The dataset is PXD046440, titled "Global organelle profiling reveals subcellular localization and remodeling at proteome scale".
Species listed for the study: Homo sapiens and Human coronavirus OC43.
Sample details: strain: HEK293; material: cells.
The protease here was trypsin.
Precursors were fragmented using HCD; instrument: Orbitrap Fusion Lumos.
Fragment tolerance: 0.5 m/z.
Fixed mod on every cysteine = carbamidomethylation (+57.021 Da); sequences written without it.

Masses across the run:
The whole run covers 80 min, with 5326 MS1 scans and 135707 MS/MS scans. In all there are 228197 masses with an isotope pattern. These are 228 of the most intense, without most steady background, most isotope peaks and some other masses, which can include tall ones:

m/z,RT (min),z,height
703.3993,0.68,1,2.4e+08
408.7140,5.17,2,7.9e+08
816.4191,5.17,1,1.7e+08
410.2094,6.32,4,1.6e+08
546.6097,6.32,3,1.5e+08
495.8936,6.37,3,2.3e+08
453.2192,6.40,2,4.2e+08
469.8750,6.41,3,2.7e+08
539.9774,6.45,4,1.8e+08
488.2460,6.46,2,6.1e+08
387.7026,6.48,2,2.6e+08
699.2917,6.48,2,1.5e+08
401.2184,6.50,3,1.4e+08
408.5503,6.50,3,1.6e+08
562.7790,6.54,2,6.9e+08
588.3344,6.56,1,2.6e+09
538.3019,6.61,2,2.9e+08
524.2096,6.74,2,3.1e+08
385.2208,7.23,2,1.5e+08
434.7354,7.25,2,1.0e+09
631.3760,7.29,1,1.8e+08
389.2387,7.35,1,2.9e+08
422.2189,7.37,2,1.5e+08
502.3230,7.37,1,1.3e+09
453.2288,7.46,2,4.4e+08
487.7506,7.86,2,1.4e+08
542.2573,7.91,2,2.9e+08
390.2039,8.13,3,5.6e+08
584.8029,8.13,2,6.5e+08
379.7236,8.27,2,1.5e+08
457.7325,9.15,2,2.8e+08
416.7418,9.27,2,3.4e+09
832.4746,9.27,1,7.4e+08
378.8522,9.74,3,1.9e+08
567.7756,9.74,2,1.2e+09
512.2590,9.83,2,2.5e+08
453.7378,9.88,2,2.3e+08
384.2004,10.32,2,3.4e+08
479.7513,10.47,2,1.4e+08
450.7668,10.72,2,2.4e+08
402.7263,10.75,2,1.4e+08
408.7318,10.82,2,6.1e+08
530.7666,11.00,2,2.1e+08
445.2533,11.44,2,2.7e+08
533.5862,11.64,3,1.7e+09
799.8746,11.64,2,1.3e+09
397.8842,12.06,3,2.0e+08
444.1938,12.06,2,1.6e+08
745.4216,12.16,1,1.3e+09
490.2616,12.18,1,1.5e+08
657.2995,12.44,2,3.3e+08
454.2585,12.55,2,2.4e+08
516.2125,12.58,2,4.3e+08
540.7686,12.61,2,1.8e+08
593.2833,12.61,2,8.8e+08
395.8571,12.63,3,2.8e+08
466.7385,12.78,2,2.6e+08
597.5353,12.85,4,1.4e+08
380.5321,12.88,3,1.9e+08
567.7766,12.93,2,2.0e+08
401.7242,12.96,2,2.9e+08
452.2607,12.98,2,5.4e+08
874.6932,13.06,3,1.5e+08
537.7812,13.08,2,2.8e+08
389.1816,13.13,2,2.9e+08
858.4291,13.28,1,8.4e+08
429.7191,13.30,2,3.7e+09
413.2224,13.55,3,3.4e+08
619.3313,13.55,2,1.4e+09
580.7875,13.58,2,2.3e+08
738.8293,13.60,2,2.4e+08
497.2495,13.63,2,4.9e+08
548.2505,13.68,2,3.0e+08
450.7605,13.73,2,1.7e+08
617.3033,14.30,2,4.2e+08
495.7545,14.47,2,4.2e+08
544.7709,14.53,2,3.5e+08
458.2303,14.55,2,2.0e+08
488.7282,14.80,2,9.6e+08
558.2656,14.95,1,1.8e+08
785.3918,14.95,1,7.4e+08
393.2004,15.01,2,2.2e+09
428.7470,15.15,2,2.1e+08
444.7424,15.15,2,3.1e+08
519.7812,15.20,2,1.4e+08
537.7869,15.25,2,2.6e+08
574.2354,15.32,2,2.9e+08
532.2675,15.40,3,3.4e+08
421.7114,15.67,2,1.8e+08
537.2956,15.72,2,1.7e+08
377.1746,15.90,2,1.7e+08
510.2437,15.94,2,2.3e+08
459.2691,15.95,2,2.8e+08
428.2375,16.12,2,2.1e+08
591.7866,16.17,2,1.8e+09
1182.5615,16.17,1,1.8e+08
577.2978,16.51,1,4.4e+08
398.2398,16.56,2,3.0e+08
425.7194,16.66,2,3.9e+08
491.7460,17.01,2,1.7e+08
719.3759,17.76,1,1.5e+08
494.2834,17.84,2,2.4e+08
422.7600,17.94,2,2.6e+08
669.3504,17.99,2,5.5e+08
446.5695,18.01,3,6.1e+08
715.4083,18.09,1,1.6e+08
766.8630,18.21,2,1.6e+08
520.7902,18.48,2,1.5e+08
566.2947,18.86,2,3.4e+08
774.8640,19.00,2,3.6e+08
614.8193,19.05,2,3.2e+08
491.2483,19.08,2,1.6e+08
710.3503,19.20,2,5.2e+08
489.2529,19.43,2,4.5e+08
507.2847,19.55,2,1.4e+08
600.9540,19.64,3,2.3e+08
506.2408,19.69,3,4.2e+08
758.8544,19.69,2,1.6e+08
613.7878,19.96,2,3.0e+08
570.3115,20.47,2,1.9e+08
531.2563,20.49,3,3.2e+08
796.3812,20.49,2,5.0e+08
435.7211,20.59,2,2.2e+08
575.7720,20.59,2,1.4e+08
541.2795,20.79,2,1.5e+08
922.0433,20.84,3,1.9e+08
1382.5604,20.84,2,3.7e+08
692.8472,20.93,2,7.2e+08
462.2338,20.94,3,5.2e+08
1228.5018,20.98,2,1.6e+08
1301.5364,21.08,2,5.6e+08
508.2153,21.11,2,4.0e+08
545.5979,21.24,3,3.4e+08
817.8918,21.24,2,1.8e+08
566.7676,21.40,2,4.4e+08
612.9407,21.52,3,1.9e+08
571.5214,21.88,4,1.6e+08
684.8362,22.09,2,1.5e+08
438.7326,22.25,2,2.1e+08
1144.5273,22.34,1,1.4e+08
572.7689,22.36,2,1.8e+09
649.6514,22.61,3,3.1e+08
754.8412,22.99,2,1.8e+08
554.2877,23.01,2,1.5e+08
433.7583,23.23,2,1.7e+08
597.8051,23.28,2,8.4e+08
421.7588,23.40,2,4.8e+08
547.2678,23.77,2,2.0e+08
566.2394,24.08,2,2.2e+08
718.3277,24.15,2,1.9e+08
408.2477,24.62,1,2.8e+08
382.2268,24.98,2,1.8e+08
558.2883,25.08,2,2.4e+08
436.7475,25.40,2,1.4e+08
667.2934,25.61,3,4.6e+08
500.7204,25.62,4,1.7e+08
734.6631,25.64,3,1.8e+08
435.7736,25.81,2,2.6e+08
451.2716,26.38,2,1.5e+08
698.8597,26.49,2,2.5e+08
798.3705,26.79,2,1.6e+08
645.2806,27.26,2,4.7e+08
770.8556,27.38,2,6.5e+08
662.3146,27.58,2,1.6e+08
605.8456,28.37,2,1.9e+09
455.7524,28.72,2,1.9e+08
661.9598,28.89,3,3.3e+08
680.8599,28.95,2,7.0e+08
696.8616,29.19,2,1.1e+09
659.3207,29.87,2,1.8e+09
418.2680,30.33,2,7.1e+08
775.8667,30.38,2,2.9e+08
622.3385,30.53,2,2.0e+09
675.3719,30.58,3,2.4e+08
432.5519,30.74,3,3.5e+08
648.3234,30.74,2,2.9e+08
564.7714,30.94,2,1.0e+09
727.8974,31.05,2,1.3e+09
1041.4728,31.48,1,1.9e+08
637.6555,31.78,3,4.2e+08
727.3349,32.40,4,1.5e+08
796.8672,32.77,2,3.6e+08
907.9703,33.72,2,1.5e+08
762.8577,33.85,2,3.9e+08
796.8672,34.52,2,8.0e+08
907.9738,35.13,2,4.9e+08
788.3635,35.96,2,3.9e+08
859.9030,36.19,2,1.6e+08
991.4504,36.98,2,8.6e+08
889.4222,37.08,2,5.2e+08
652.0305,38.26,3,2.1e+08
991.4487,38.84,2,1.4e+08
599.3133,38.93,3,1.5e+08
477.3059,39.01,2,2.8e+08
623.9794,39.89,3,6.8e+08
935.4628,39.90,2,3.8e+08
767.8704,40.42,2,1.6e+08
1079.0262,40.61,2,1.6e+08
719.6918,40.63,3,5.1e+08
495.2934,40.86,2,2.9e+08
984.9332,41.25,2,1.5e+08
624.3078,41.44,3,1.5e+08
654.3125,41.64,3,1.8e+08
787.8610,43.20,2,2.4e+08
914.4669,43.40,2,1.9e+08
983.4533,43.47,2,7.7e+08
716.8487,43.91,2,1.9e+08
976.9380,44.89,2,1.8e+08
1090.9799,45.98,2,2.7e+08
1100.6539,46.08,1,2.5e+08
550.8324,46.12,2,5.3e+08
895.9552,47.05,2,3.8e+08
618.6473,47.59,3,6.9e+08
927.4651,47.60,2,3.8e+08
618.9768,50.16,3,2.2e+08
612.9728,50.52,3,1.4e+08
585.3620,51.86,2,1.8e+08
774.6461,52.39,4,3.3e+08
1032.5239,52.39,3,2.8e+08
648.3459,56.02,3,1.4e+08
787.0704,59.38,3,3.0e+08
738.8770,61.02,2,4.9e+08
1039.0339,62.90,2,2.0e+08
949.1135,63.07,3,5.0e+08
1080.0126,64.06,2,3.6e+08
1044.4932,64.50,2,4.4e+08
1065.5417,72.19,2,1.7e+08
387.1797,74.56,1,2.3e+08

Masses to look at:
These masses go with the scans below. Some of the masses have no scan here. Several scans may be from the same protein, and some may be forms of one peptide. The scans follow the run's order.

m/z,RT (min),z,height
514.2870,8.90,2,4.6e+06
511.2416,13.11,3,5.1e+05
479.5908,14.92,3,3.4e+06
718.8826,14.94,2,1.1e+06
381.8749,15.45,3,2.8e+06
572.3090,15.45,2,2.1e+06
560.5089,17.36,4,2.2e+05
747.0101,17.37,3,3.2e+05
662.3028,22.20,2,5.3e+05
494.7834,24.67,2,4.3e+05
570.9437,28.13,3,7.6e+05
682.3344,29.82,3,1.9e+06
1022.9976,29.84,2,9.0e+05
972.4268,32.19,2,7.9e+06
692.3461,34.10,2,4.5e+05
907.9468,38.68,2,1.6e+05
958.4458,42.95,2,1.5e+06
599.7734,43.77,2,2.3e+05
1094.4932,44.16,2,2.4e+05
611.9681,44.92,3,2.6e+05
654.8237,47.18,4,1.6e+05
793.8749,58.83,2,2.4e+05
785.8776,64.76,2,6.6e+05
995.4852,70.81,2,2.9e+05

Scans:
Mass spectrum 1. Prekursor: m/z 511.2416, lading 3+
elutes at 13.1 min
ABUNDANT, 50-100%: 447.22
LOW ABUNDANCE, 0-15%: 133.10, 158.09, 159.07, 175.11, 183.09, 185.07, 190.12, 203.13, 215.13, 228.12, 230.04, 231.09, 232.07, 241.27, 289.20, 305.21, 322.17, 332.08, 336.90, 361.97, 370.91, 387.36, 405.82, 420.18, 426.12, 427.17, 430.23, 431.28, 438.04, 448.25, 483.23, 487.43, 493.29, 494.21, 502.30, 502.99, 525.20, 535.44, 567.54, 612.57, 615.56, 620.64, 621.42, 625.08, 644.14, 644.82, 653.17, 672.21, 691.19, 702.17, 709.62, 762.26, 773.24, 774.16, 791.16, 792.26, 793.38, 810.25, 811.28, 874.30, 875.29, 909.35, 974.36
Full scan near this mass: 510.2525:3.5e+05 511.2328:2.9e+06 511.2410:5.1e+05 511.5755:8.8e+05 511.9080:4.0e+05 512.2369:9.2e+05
Matches:
#1 GAVGNCVTTM(ox)VHNR (prob. 0.99)
Annotated peaks:
y1: 175.11
y2: 289.20
y6^2+: 387.36
y3: 426.12
y8^2+: 487.43
y11^2+: 653.17
y6: 773.24
y7: 874.30

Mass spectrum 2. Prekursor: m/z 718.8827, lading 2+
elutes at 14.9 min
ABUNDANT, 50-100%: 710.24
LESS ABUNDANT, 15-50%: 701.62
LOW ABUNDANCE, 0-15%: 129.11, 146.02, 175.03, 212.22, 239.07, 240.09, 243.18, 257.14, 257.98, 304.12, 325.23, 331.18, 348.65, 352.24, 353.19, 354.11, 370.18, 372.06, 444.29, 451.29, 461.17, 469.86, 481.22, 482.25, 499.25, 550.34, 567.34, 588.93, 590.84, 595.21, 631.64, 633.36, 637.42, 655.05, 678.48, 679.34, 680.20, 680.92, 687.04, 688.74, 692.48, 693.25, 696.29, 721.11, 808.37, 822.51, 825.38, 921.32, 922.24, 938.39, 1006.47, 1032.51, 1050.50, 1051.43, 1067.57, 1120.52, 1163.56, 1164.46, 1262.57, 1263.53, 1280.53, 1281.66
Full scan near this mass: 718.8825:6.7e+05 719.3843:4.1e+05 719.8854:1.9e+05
Matches:
#1 QQLELEEVHRR (prob. 0.99)
Annotated peaks:
y1: 175.03
b2-H2O: 239.07
b2-NH3: 240.09
b2: 257.14
y2: 331.18
b3-NH3: 353.19
b3-NH3 isotope: 354.11
y3-NH3: 451.29
y7^2+: 469.86
b4-NH3: 482.25
y4: 567.34
y9^2+: 590.84
y10^2+: 655.05
y5-NH3: 679.34
y5: 696.29
precursor-H2O^2+: 710.24
y6-NH3: 808.37
y7-NH3: 921.32
y7-NH3 isotope: 922.24
y7: 938.39
y8-NH3: 1050.50
y8-NH3 isotope: 1051.43
y9-NH3: 1163.56
y9-NH3 isotope: 1164.46
b10: 1262.57
b10 isotope: 1263.53

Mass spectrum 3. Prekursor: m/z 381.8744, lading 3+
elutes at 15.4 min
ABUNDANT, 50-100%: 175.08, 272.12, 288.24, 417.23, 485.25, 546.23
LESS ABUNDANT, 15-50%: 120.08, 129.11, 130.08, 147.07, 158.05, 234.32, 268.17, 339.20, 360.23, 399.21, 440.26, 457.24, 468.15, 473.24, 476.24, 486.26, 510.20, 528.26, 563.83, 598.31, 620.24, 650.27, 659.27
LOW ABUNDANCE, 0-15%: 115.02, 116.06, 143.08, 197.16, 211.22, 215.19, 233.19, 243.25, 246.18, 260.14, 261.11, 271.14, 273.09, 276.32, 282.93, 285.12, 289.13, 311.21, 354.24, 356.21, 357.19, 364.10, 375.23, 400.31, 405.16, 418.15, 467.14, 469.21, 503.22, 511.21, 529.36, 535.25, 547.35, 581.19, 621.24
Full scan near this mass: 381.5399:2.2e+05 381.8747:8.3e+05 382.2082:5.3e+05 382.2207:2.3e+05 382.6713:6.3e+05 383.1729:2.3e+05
Matches:
#1 QRAELEELR (prob. 0.99)
Annotated peaks:
b2^2+: 143.08
y1-NH3: 158.05
y1: 175.08
b4^2+: 243.25
b2-NH3: 268.17
y2-NH3: 271.14
b2: 285.12
y2: 288.24
b3-NH3 or y8^3+: 339.20
b3: 356.21
b6^2+: 364.10
y3-H2O: 399.21
y3: 417.23
y3 isotope: 418.15
b4 or b8^2+: 485.25
y4: 546.23
y4 isotope: 547.35
b5: 598.31
y5: 659.27

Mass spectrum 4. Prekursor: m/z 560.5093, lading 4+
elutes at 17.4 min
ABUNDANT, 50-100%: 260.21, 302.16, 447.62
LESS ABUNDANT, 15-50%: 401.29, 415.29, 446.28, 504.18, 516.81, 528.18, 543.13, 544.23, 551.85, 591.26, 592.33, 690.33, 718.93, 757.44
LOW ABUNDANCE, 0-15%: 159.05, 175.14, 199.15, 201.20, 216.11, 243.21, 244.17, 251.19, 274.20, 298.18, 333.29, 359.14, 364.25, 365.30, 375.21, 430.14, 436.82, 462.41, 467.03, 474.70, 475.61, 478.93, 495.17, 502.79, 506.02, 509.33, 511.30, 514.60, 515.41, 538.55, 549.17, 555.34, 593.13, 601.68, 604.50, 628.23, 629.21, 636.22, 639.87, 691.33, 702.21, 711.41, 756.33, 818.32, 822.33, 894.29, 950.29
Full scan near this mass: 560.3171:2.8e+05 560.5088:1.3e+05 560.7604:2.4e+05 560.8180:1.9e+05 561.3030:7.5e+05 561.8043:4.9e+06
Matches:
#1 HLPHSNDACSTNSQVSESLR (prob. 0.99)
Annotated peaks:
y1: 175.14
b4^2+: 243.21
b2: 251.19
y3: 375.21
b7^2+: 401.29
b8^2+: 436.82
b13^3+: 474.70
y4: 504.18
b9^2+: 516.81
a5 or b15-H2O^3+: 544.23
y5: 591.26
y5 isotope: 592.33
y11^2+: 604.50
y6: 690.33
y6 isotope: 691.33
y7: 818.32

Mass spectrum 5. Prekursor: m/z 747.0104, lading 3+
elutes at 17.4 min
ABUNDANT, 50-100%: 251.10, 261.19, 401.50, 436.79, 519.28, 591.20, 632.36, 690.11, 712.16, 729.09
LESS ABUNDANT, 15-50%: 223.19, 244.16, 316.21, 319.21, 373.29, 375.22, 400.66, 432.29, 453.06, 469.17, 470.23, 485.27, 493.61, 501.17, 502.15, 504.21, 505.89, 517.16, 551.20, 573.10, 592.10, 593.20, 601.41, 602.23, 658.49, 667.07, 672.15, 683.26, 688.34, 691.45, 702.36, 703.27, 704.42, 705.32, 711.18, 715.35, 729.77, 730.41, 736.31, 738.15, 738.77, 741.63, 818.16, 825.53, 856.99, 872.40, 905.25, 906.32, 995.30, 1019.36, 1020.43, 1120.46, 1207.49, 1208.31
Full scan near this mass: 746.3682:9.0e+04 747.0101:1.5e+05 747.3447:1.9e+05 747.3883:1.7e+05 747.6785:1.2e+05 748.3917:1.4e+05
The same neutral mass as scan 4, in a different charge state and at about the same time. The peaks in common include that scan's b2, b8^2+, y3, y4 and y5.
Matches:
#1 HLPHSNDACSTNSQVSESLR (prob. 0.99)
Annotated peaks:
a2: 223.19
b2: 251.10
y3: 375.22
b8^2+: 436.79
y8^2+: 453.06
b4: 485.27
y4: 504.21
b9^2+ or b14^3+: 517.16
y5: 591.20
y5 isotope: 592.10
b13-H2O^2+: 702.36
b13^2+: 711.18
b8: 872.40
y8: 905.25
y8 isotope: 906.32
y18^2+: 995.30
y9: 1019.36
y10: 1120.46
y11: 1207.49
y11 isotope: 1208.31

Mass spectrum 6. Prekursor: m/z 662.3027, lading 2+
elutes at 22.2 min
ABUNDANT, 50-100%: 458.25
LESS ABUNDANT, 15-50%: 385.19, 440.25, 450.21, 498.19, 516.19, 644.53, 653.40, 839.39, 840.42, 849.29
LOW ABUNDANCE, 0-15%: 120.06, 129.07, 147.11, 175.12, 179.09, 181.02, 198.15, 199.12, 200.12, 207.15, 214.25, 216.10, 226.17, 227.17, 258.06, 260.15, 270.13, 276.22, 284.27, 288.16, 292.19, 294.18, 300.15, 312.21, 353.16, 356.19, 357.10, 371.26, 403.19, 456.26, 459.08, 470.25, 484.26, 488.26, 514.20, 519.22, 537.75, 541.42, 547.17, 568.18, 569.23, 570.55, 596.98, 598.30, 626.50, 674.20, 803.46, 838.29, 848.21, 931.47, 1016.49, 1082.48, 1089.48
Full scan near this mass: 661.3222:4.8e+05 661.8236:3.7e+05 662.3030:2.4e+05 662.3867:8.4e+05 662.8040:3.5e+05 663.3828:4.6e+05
Matches:
#1 FSGTQECPELR (prob. 0.90)
Annotated peaks:
y1: 175.12
a2: 207.15
y2-H2O: 270.13
y2: 288.16
b3: 292.19
y4: 514.20
precursor-H2O^2+: 653.40
y5: 674.20
y6: 803.46
y7: 931.47
y9: 1089.48

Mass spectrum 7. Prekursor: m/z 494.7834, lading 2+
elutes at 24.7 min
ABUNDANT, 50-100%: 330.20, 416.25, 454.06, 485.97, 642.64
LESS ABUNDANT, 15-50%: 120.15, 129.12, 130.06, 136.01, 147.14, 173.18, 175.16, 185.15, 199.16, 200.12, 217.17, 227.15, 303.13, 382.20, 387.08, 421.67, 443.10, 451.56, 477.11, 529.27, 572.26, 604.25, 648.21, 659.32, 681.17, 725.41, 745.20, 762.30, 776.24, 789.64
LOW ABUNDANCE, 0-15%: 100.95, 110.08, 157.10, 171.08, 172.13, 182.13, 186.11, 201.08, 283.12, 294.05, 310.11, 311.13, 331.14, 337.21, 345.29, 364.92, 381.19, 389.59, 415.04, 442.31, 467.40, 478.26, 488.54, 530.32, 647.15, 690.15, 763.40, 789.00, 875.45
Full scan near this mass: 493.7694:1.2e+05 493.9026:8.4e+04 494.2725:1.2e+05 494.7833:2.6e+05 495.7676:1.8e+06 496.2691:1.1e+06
Matches:
#1 QAM(ox)LLLQR (prob. 0.99)
Annotated peaks:
a1: 100.95
y1-H2O: 157.10
a2: 172.13
y1: 175.16
b2-H2O: 182.13
y2: 303.13
b3-NH3: 330.20
y3: 416.25
b4-NH3: 443.10
precursor-H2O^2+: 485.97
y4: 529.27
y4 isotope: 530.32
y5: 642.64
y6: 789.64

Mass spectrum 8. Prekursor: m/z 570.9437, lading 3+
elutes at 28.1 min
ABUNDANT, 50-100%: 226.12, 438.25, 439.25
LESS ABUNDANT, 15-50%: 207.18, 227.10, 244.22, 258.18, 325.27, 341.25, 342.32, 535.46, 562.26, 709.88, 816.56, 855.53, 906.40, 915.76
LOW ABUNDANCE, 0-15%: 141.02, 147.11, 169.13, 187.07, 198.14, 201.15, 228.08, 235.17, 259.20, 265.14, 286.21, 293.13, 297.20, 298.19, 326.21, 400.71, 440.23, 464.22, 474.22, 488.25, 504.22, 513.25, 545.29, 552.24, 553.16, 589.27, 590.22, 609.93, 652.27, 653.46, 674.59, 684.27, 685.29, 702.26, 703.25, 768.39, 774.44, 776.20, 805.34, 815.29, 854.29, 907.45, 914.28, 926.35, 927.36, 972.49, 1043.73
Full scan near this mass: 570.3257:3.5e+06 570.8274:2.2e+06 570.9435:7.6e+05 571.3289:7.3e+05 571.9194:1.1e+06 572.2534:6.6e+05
Matches:
#1 YEAELSELEQSERK (prob. 0.90)
Annotated peaks:
y1: 147.11
a2: 265.14
y2-NH3: 286.21
b2: 293.13
y7^3+: 297.20
y9^2+: 553.16
y10^2+: 609.93
y11^2+: 674.59
y12^2+: 709.88
y6: 776.20

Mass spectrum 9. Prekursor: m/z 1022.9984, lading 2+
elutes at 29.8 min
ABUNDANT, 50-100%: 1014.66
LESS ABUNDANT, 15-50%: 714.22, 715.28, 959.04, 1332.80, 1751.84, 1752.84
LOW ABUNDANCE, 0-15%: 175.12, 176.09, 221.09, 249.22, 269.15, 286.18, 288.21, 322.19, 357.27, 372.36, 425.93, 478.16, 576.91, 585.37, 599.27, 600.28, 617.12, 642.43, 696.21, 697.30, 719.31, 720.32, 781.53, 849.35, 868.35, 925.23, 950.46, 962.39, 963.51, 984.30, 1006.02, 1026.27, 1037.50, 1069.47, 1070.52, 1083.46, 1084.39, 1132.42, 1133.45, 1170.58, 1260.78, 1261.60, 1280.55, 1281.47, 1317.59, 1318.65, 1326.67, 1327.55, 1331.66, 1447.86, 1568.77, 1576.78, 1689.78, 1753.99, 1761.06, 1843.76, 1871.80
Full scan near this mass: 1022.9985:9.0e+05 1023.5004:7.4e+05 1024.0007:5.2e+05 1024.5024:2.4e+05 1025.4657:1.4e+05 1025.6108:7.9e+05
Matches:
#1 ERALEDAQAVNEQLSSER (prob. 0.99)
Annotated peaks:
y1: 175.12
b2-NH3: 269.15
b3: 357.27
y4: 478.16
b5: 599.27
b6-H2O: 696.21
b6-NH3: 697.30
b6: 714.22
b6 isotope: 715.28
y6: 719.31
y8: 962.39
y8 isotope: 963.51
b9: 984.30
b10: 1083.46
y10: 1132.42
b12: 1326.67
y12: 1331.66

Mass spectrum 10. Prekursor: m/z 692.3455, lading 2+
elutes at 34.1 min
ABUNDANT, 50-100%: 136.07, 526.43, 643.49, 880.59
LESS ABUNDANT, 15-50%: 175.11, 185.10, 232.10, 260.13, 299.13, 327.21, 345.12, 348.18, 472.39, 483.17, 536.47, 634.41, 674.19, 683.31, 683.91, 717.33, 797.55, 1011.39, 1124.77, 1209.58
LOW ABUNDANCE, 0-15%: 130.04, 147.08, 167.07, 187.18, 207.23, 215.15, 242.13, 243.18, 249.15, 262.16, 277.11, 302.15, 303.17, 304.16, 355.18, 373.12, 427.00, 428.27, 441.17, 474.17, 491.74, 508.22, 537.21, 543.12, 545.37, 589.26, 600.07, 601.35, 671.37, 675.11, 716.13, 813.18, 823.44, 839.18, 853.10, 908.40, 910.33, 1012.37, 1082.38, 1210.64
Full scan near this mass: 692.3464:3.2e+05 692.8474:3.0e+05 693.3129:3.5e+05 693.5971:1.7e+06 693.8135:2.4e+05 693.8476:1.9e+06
Matches:
#1 (pyro)-QAEELREQLER (prob. 0.99)
Annotated peaks:
y1: 175.11
b4: 441.17
y7^2+: 472.39
b5-NH3 or y8^2+: 537.21
y4: 545.37
y9^2+: 601.35
y5: 674.19
precursor-H2O^2+: 683.31
b7: 839.18
b10: 1209.58
b10 isotope: 1210.64

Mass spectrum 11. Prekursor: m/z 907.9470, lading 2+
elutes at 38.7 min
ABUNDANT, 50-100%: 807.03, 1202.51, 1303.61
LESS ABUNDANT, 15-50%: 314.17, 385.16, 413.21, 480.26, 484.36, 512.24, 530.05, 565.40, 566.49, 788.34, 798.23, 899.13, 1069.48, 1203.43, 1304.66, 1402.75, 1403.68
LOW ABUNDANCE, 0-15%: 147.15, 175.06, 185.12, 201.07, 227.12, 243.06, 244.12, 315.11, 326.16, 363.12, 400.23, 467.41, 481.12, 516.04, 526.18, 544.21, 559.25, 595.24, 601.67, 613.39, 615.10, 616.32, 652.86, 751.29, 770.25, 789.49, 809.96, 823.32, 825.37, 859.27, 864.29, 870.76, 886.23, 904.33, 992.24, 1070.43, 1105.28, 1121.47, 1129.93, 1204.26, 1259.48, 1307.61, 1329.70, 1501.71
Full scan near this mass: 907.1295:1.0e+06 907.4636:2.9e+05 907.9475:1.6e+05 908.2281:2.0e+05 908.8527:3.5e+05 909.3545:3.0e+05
Matches:
#1 SPEVVTPLQLQCCQR (prob. 0.99)
Annotated peaks:
y1: 175.06
b2: 185.12
b3: 314.17
a4: 385.16
b4: 413.21
a5: 484.36
b5: 512.24
b6-H2O: 595.24
b6: 613.39
y5: 751.29
y13-H2O^2+: 807.03
b8: 823.32
y6: 864.29
precursor-H2O^2+: 899.13
y9: 1202.51
y9 isotope: 1203.43
y10: 1303.61
y10 isotope: 1304.66
y11: 1402.75
y11 isotope: 1403.68
y12: 1501.71

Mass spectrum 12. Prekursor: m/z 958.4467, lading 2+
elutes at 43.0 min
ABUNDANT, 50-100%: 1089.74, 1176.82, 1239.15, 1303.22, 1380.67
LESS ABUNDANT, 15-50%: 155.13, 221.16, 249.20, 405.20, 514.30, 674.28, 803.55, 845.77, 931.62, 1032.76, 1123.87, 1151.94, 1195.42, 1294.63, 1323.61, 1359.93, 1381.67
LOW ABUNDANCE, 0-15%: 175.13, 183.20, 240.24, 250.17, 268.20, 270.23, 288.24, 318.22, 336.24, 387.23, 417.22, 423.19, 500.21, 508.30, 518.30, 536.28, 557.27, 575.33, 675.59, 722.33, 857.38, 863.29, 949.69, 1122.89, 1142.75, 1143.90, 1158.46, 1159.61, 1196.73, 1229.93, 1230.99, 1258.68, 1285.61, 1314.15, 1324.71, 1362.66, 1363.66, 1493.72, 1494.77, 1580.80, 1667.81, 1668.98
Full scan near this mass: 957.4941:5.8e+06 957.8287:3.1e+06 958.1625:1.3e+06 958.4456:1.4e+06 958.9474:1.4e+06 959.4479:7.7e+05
Against scan 6, this peptide measures about 592.29 Da heavier. Shared peaks include that scan's y1, y2, y4, y5, y6, y7 and y9.
Matches:
#1 TFSSLGFSGTQECPELR (prob. 0.99)
Annotated peaks:
y1: 175.13
a2: 221.16
b2: 249.20
y2-H2O: 270.23
y2: 288.24
b3-H2O: 318.22
b3: 336.24
b4-H2O: 405.20
y3: 417.22
b4: 423.19
a5: 508.30
y4: 514.30
b5-H2O: 518.30
b5: 536.28
b6-H2O: 575.33
y5: 674.28
b7-H2O: 722.33
y6: 803.55
y7: 931.62
precursor-H2O^2+: 949.69
y8: 1032.76
y9: 1089.74
y10-H2O: 1158.46
y10-NH3: 1159.61
y10: 1176.82
y11: 1323.61
y11 isotope: 1324.71
y12-H2O: 1362.66
y12: 1380.67
y12 isotope: 1381.67
y13: 1493.72
y13 isotope: 1494.77
y14: 1580.80
y15: 1667.81
y15 isotope: 1668.98

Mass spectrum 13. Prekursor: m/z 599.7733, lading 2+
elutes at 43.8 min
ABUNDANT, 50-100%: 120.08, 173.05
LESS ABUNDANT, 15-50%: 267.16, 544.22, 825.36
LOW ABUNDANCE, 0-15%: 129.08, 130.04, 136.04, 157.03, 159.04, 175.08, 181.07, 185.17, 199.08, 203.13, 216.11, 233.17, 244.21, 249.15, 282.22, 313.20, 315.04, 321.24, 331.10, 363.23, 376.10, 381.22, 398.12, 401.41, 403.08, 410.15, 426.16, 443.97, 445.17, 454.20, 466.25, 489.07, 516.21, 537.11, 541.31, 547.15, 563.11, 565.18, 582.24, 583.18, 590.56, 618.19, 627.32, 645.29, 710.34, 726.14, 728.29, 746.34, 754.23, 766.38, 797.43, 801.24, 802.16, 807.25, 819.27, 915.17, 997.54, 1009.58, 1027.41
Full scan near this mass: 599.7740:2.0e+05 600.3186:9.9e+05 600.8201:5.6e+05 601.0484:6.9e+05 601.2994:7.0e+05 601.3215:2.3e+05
Matches:
#1 SQCLENSLFT (prob. 0.99)
Annotated peaks:
b2-NH3: 199.08
b2: 216.11
y2-H2O: 249.15
y2: 267.16
b3: 376.10
b5: 618.19
y6: 710.34
b7-H2O: 801.24
b7-H2O isotope: 802.16
b7: 819.27

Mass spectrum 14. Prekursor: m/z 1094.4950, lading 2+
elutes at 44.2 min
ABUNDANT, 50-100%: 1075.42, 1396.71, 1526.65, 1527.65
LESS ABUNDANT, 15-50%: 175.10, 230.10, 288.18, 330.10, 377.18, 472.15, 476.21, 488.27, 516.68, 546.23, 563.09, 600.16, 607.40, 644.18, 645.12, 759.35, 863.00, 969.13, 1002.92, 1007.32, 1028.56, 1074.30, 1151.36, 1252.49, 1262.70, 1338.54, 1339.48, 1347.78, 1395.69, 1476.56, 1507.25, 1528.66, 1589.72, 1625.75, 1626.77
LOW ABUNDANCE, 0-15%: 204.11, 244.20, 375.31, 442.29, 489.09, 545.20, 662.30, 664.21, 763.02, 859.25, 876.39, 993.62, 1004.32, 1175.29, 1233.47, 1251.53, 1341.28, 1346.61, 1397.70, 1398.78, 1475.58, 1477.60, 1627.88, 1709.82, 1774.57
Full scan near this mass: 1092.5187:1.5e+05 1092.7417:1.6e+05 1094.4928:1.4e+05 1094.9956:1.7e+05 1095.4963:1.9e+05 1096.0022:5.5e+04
Matches:
#1 SVTQM(ox)VMGSTFEDDQEVIR (prob. 0.99)
Annotated peaks:
y1: 175.10
b3 or y2: 288.18
b5-H2O: 545.20
b5-NH3: 546.23
b5: 563.09
b6-H2O or y5: 644.18
b6: 662.30
y6: 759.35
y10: 1251.53
y11: 1338.54
y12: 1395.69
y13: 1526.65
b14-NH3: 1527.65
b14-NH3 isotope: 1528.66
y14: 1625.75

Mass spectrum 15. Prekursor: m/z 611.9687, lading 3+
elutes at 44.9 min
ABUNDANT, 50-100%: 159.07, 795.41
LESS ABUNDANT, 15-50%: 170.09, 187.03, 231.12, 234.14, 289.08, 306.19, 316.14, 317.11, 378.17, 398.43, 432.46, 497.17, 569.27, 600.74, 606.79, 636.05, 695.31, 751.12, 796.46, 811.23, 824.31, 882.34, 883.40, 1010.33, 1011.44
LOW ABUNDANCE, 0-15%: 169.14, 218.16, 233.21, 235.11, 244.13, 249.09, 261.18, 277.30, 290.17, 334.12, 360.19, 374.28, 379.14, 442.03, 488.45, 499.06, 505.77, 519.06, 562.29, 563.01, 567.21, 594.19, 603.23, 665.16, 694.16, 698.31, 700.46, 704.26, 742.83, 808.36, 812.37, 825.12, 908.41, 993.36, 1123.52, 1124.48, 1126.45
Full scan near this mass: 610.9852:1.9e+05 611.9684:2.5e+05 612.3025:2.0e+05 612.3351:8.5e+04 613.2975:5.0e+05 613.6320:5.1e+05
Matches:
#1 WFTEFLQANQHDVAK (prob. 0.99)
Annotated peaks:
W immonium: 159.07
y2: 218.16
a2: 306.19
b2-H2O: 316.14
b2: 334.12
y8^2+: 442.03
y9^2+: 505.77
y10^2+: 562.29
y5 or b9^2+: 569.27
y11^2+: 636.05
y12^2+: 700.46
y13^2+: 751.12
y7: 811.23
y7 isotope: 812.37
b6 or y14^2+: 824.31
y8: 882.34
y8 isotope: 883.40
y9: 1010.33
y9 isotope: 1011.44
y10: 1123.52
y10 isotope: 1124.48

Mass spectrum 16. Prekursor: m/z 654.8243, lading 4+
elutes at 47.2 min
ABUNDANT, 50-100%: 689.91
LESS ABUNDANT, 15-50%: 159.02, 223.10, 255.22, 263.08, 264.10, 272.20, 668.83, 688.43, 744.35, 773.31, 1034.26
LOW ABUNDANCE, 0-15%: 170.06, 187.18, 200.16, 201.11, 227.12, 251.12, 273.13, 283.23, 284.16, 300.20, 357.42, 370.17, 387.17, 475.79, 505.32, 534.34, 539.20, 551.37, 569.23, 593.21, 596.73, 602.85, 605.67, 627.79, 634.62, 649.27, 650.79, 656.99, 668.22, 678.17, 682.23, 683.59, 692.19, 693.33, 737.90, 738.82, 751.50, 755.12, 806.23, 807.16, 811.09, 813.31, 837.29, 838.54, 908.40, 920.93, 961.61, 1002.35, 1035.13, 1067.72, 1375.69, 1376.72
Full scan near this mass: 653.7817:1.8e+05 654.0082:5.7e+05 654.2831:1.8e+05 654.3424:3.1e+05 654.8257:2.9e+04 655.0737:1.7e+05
Matches:
#1 WLSYPETQHVPLSQHMLGFAM(ox)K (prob. 0.98)
Annotated peaks:
W immonium: 159.02
a2: 272.20
b2: 300.20
b3: 387.17
y8^2+: 475.79
y5-H2O: 551.37
y5: 569.23
y6: 682.23
b17^3+: 683.59
y12^2+: 688.43
y18^3+: 689.91
y13^2+: 737.90
y19^3+: 744.35
b19^3+: 751.50
y20^3+: 773.31
y14^2+: 806.23
y21^3+: 811.09
y7: 813.31
y16^2+: 920.93
y18^2+: 1034.26
y12: 1375.69
y12 isotope: 1376.72

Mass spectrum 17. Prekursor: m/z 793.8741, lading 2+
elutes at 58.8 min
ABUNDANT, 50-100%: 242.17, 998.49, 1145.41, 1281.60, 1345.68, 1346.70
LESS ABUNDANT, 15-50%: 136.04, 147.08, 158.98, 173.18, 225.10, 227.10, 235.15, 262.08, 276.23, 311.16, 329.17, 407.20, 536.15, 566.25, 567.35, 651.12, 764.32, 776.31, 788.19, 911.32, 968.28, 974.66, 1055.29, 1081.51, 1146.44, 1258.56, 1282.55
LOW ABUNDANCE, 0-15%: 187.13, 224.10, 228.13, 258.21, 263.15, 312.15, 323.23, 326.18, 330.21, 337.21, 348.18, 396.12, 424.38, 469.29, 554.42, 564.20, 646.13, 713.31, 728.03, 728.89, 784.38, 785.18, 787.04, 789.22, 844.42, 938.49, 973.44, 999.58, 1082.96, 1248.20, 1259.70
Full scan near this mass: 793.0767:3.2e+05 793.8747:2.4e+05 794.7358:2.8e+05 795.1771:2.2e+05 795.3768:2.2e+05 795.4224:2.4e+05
Matches:
#1 LQSIM(ox)SFLDEMEK (prob. 0.99)
Annotated peaks:
y1: 147.08
b2-H2O: 224.10
b2-NH3: 225.10
b2: 242.17
y2-H2O: 258.21
y2: 276.23
b3-H2O: 311.16
b3: 329.17
y3: 407.20
b4-H2O: 424.38
y4: 536.15
y5: 651.12
y6: 764.32
precursor-H2O^2+: 785.18
y7: 911.32
y8: 998.49
y8 isotope: 999.58
y9: 1145.41
y9 isotope: 1146.44
y10: 1258.56
y10 isotope: 1259.70
y11: 1345.68
y11 isotope: 1346.70

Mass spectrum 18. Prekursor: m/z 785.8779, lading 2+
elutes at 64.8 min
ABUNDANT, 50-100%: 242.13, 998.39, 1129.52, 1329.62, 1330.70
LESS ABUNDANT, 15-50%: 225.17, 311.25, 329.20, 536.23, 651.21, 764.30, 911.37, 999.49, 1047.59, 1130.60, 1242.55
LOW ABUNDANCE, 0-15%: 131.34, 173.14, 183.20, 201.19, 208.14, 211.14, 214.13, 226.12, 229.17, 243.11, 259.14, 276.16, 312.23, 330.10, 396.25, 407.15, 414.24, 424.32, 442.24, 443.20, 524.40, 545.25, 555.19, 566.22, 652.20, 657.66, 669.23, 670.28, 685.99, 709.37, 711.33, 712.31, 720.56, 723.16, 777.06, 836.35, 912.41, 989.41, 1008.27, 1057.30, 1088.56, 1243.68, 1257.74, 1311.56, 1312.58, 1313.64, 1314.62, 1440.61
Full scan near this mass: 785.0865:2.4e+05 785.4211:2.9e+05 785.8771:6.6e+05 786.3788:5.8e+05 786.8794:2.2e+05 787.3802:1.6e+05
Against scan 17, the neutral mass is about 15.99 Da lighter. The peaks in common include scan 17's b3, y2, y3, y4, y5, y6, y7 and y8. Shifted by that mass: that scan's y9 to 1129.52, y10 to 1242.55, y11 to 1329.62.
Matches:
#1 LQSIMSFLDEMEK (prob. 0.99)
Annotated peaks:
a2: 214.13
b2-NH3: 225.17
b2: 242.13
y2-NH3: 259.14
y2: 276.16
b3-H2O: 311.25
b3: 329.20
y3: 407.15
a4: 414.24
b4-H2O: 424.32
b4: 442.24
y4: 536.23
a5: 545.25
b5-H2O: 555.19
y5: 651.21
y5 isotope: 652.20
y12-H2O^2+: 720.56
y6: 764.30
precursor-H2O^2+: 777.06
y7: 911.37
y7 isotope: 912.41
y8: 998.39
y8 isotope: 999.49
y9: 1129.52
y9 isotope: 1130.60
y10: 1242.55
y10 isotope: 1243.68
y11-H2O: 1311.56
y11: 1329.62
y11 isotope: 1330.70
y12-NH3: 1440.61

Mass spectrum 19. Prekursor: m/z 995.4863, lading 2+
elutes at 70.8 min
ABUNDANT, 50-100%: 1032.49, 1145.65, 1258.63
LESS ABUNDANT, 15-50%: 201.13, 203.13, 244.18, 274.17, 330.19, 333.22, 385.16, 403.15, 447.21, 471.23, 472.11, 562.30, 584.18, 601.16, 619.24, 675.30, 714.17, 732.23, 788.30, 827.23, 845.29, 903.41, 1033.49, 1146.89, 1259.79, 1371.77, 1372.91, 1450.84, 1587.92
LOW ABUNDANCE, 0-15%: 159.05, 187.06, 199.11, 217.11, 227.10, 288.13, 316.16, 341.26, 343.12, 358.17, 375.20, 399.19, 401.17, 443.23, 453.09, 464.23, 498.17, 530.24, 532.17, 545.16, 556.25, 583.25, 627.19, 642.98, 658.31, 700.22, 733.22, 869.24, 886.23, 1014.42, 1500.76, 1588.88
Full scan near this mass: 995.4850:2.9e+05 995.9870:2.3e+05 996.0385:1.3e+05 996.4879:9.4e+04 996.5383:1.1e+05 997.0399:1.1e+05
Matches:
#1 SDAESELLIEDIIDNWK (prob. 0.99)
Annotated peaks:
W immonium: 159.05
b2: 203.13
b3: 274.17
y2-NH3: 316.16
y2: 333.22
a4: 375.20
b4-H2O: 385.16
b4: 403.15
y3: 447.21
y4-NH3: 545.16
y4: 562.30
b6-H2O: 601.16
b6: 619.24
y5-NH3: 658.31
y5: 675.30
b7: 732.23
b7 isotope: 733.22
y6: 788.30
b8: 845.29
y7: 903.41
y8: 1032.49
y8 isotope: 1033.49
y9: 1145.65
y10: 1258.63
y10 isotope: 1259.79
y11: 1371.77
y11 isotope: 1372.91
y12: 1500.76
y13: 1587.92
y13 isotope: 1588.88

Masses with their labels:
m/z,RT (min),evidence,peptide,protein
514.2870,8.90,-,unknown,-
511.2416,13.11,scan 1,GAVGNCVTTM(ox)VHNR,CEP131
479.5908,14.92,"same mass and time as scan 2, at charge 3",QQLELEEVHRR,CEP131
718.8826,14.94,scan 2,QQLELEEVHRR,CEP131
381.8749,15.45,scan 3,QRAELEELR,CEP131
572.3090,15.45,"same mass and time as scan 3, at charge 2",QRAELEELR,CEP131
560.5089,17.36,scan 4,HLPHSNDACSTNSQVSESLR,TTLL7
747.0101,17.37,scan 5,HLPHSNDACSTNSQVSESLR,TTLL7
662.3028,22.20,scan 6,FSGTQECPELR,CYP20A1
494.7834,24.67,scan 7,QAM(ox)LLLQR,CEP131
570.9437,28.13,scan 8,YEAELSELEQSERK,CEP131
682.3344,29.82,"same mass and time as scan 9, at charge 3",ERALEDAQAVNEQLSSER,CEP131
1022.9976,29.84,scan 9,ERALEDAQAVNEQLSSER,CEP131
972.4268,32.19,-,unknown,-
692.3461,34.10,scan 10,(pyro)-QAEELREQLER,CEP131
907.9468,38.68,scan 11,SPEVVTPLQLQCCQR,TTLL7
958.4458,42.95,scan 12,TFSSLGFSGTQECPELR,CYP20A1
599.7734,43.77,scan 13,SQCLENSLFT,GUSB
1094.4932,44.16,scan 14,SVTQM(ox)VMGSTFEDDQEVIR,CYP20A1
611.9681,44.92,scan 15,WFTEFLQANQHDVAK,TTLL7
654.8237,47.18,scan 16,WLSYPETQHVPLSQHMLGFAM(ox)K,CYP20A1
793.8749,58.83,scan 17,LQSIM(ox)SFLDEMEK,CEP131
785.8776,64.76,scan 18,LQSIMSFLDEMEK,CEP131
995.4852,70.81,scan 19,SDAESELLIEDIIDNWK,TTLL7

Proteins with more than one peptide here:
- Scans 1, 2, 3, 7, 8, 9, 10, 17 and 18: 8 peptides of Centrosomal protein of 131 kDa (CEP131, Q9UPN4). These scans cover residues 176-189, 529-541, 585-592, 751-761, 814-822, 933-946, 976-993 and 1029-1039 of its 1083 residues.
- Scans 4, 5, 11, 15 and 19: 4 peptides of Tubulin polyglutamylase TTLL7 (TTLL7, Q6ZT98). These scans cover residues 276-290, 650-669, 699-715 and 800-814 of its 887 residues.
- Scans 6, 12, 14 and 16: 4 peptides of Cytochrome P450 20A1 (CYP20A1, Q6UW02). These scans cover residues 153-193 and 397-413 of its 462 residues.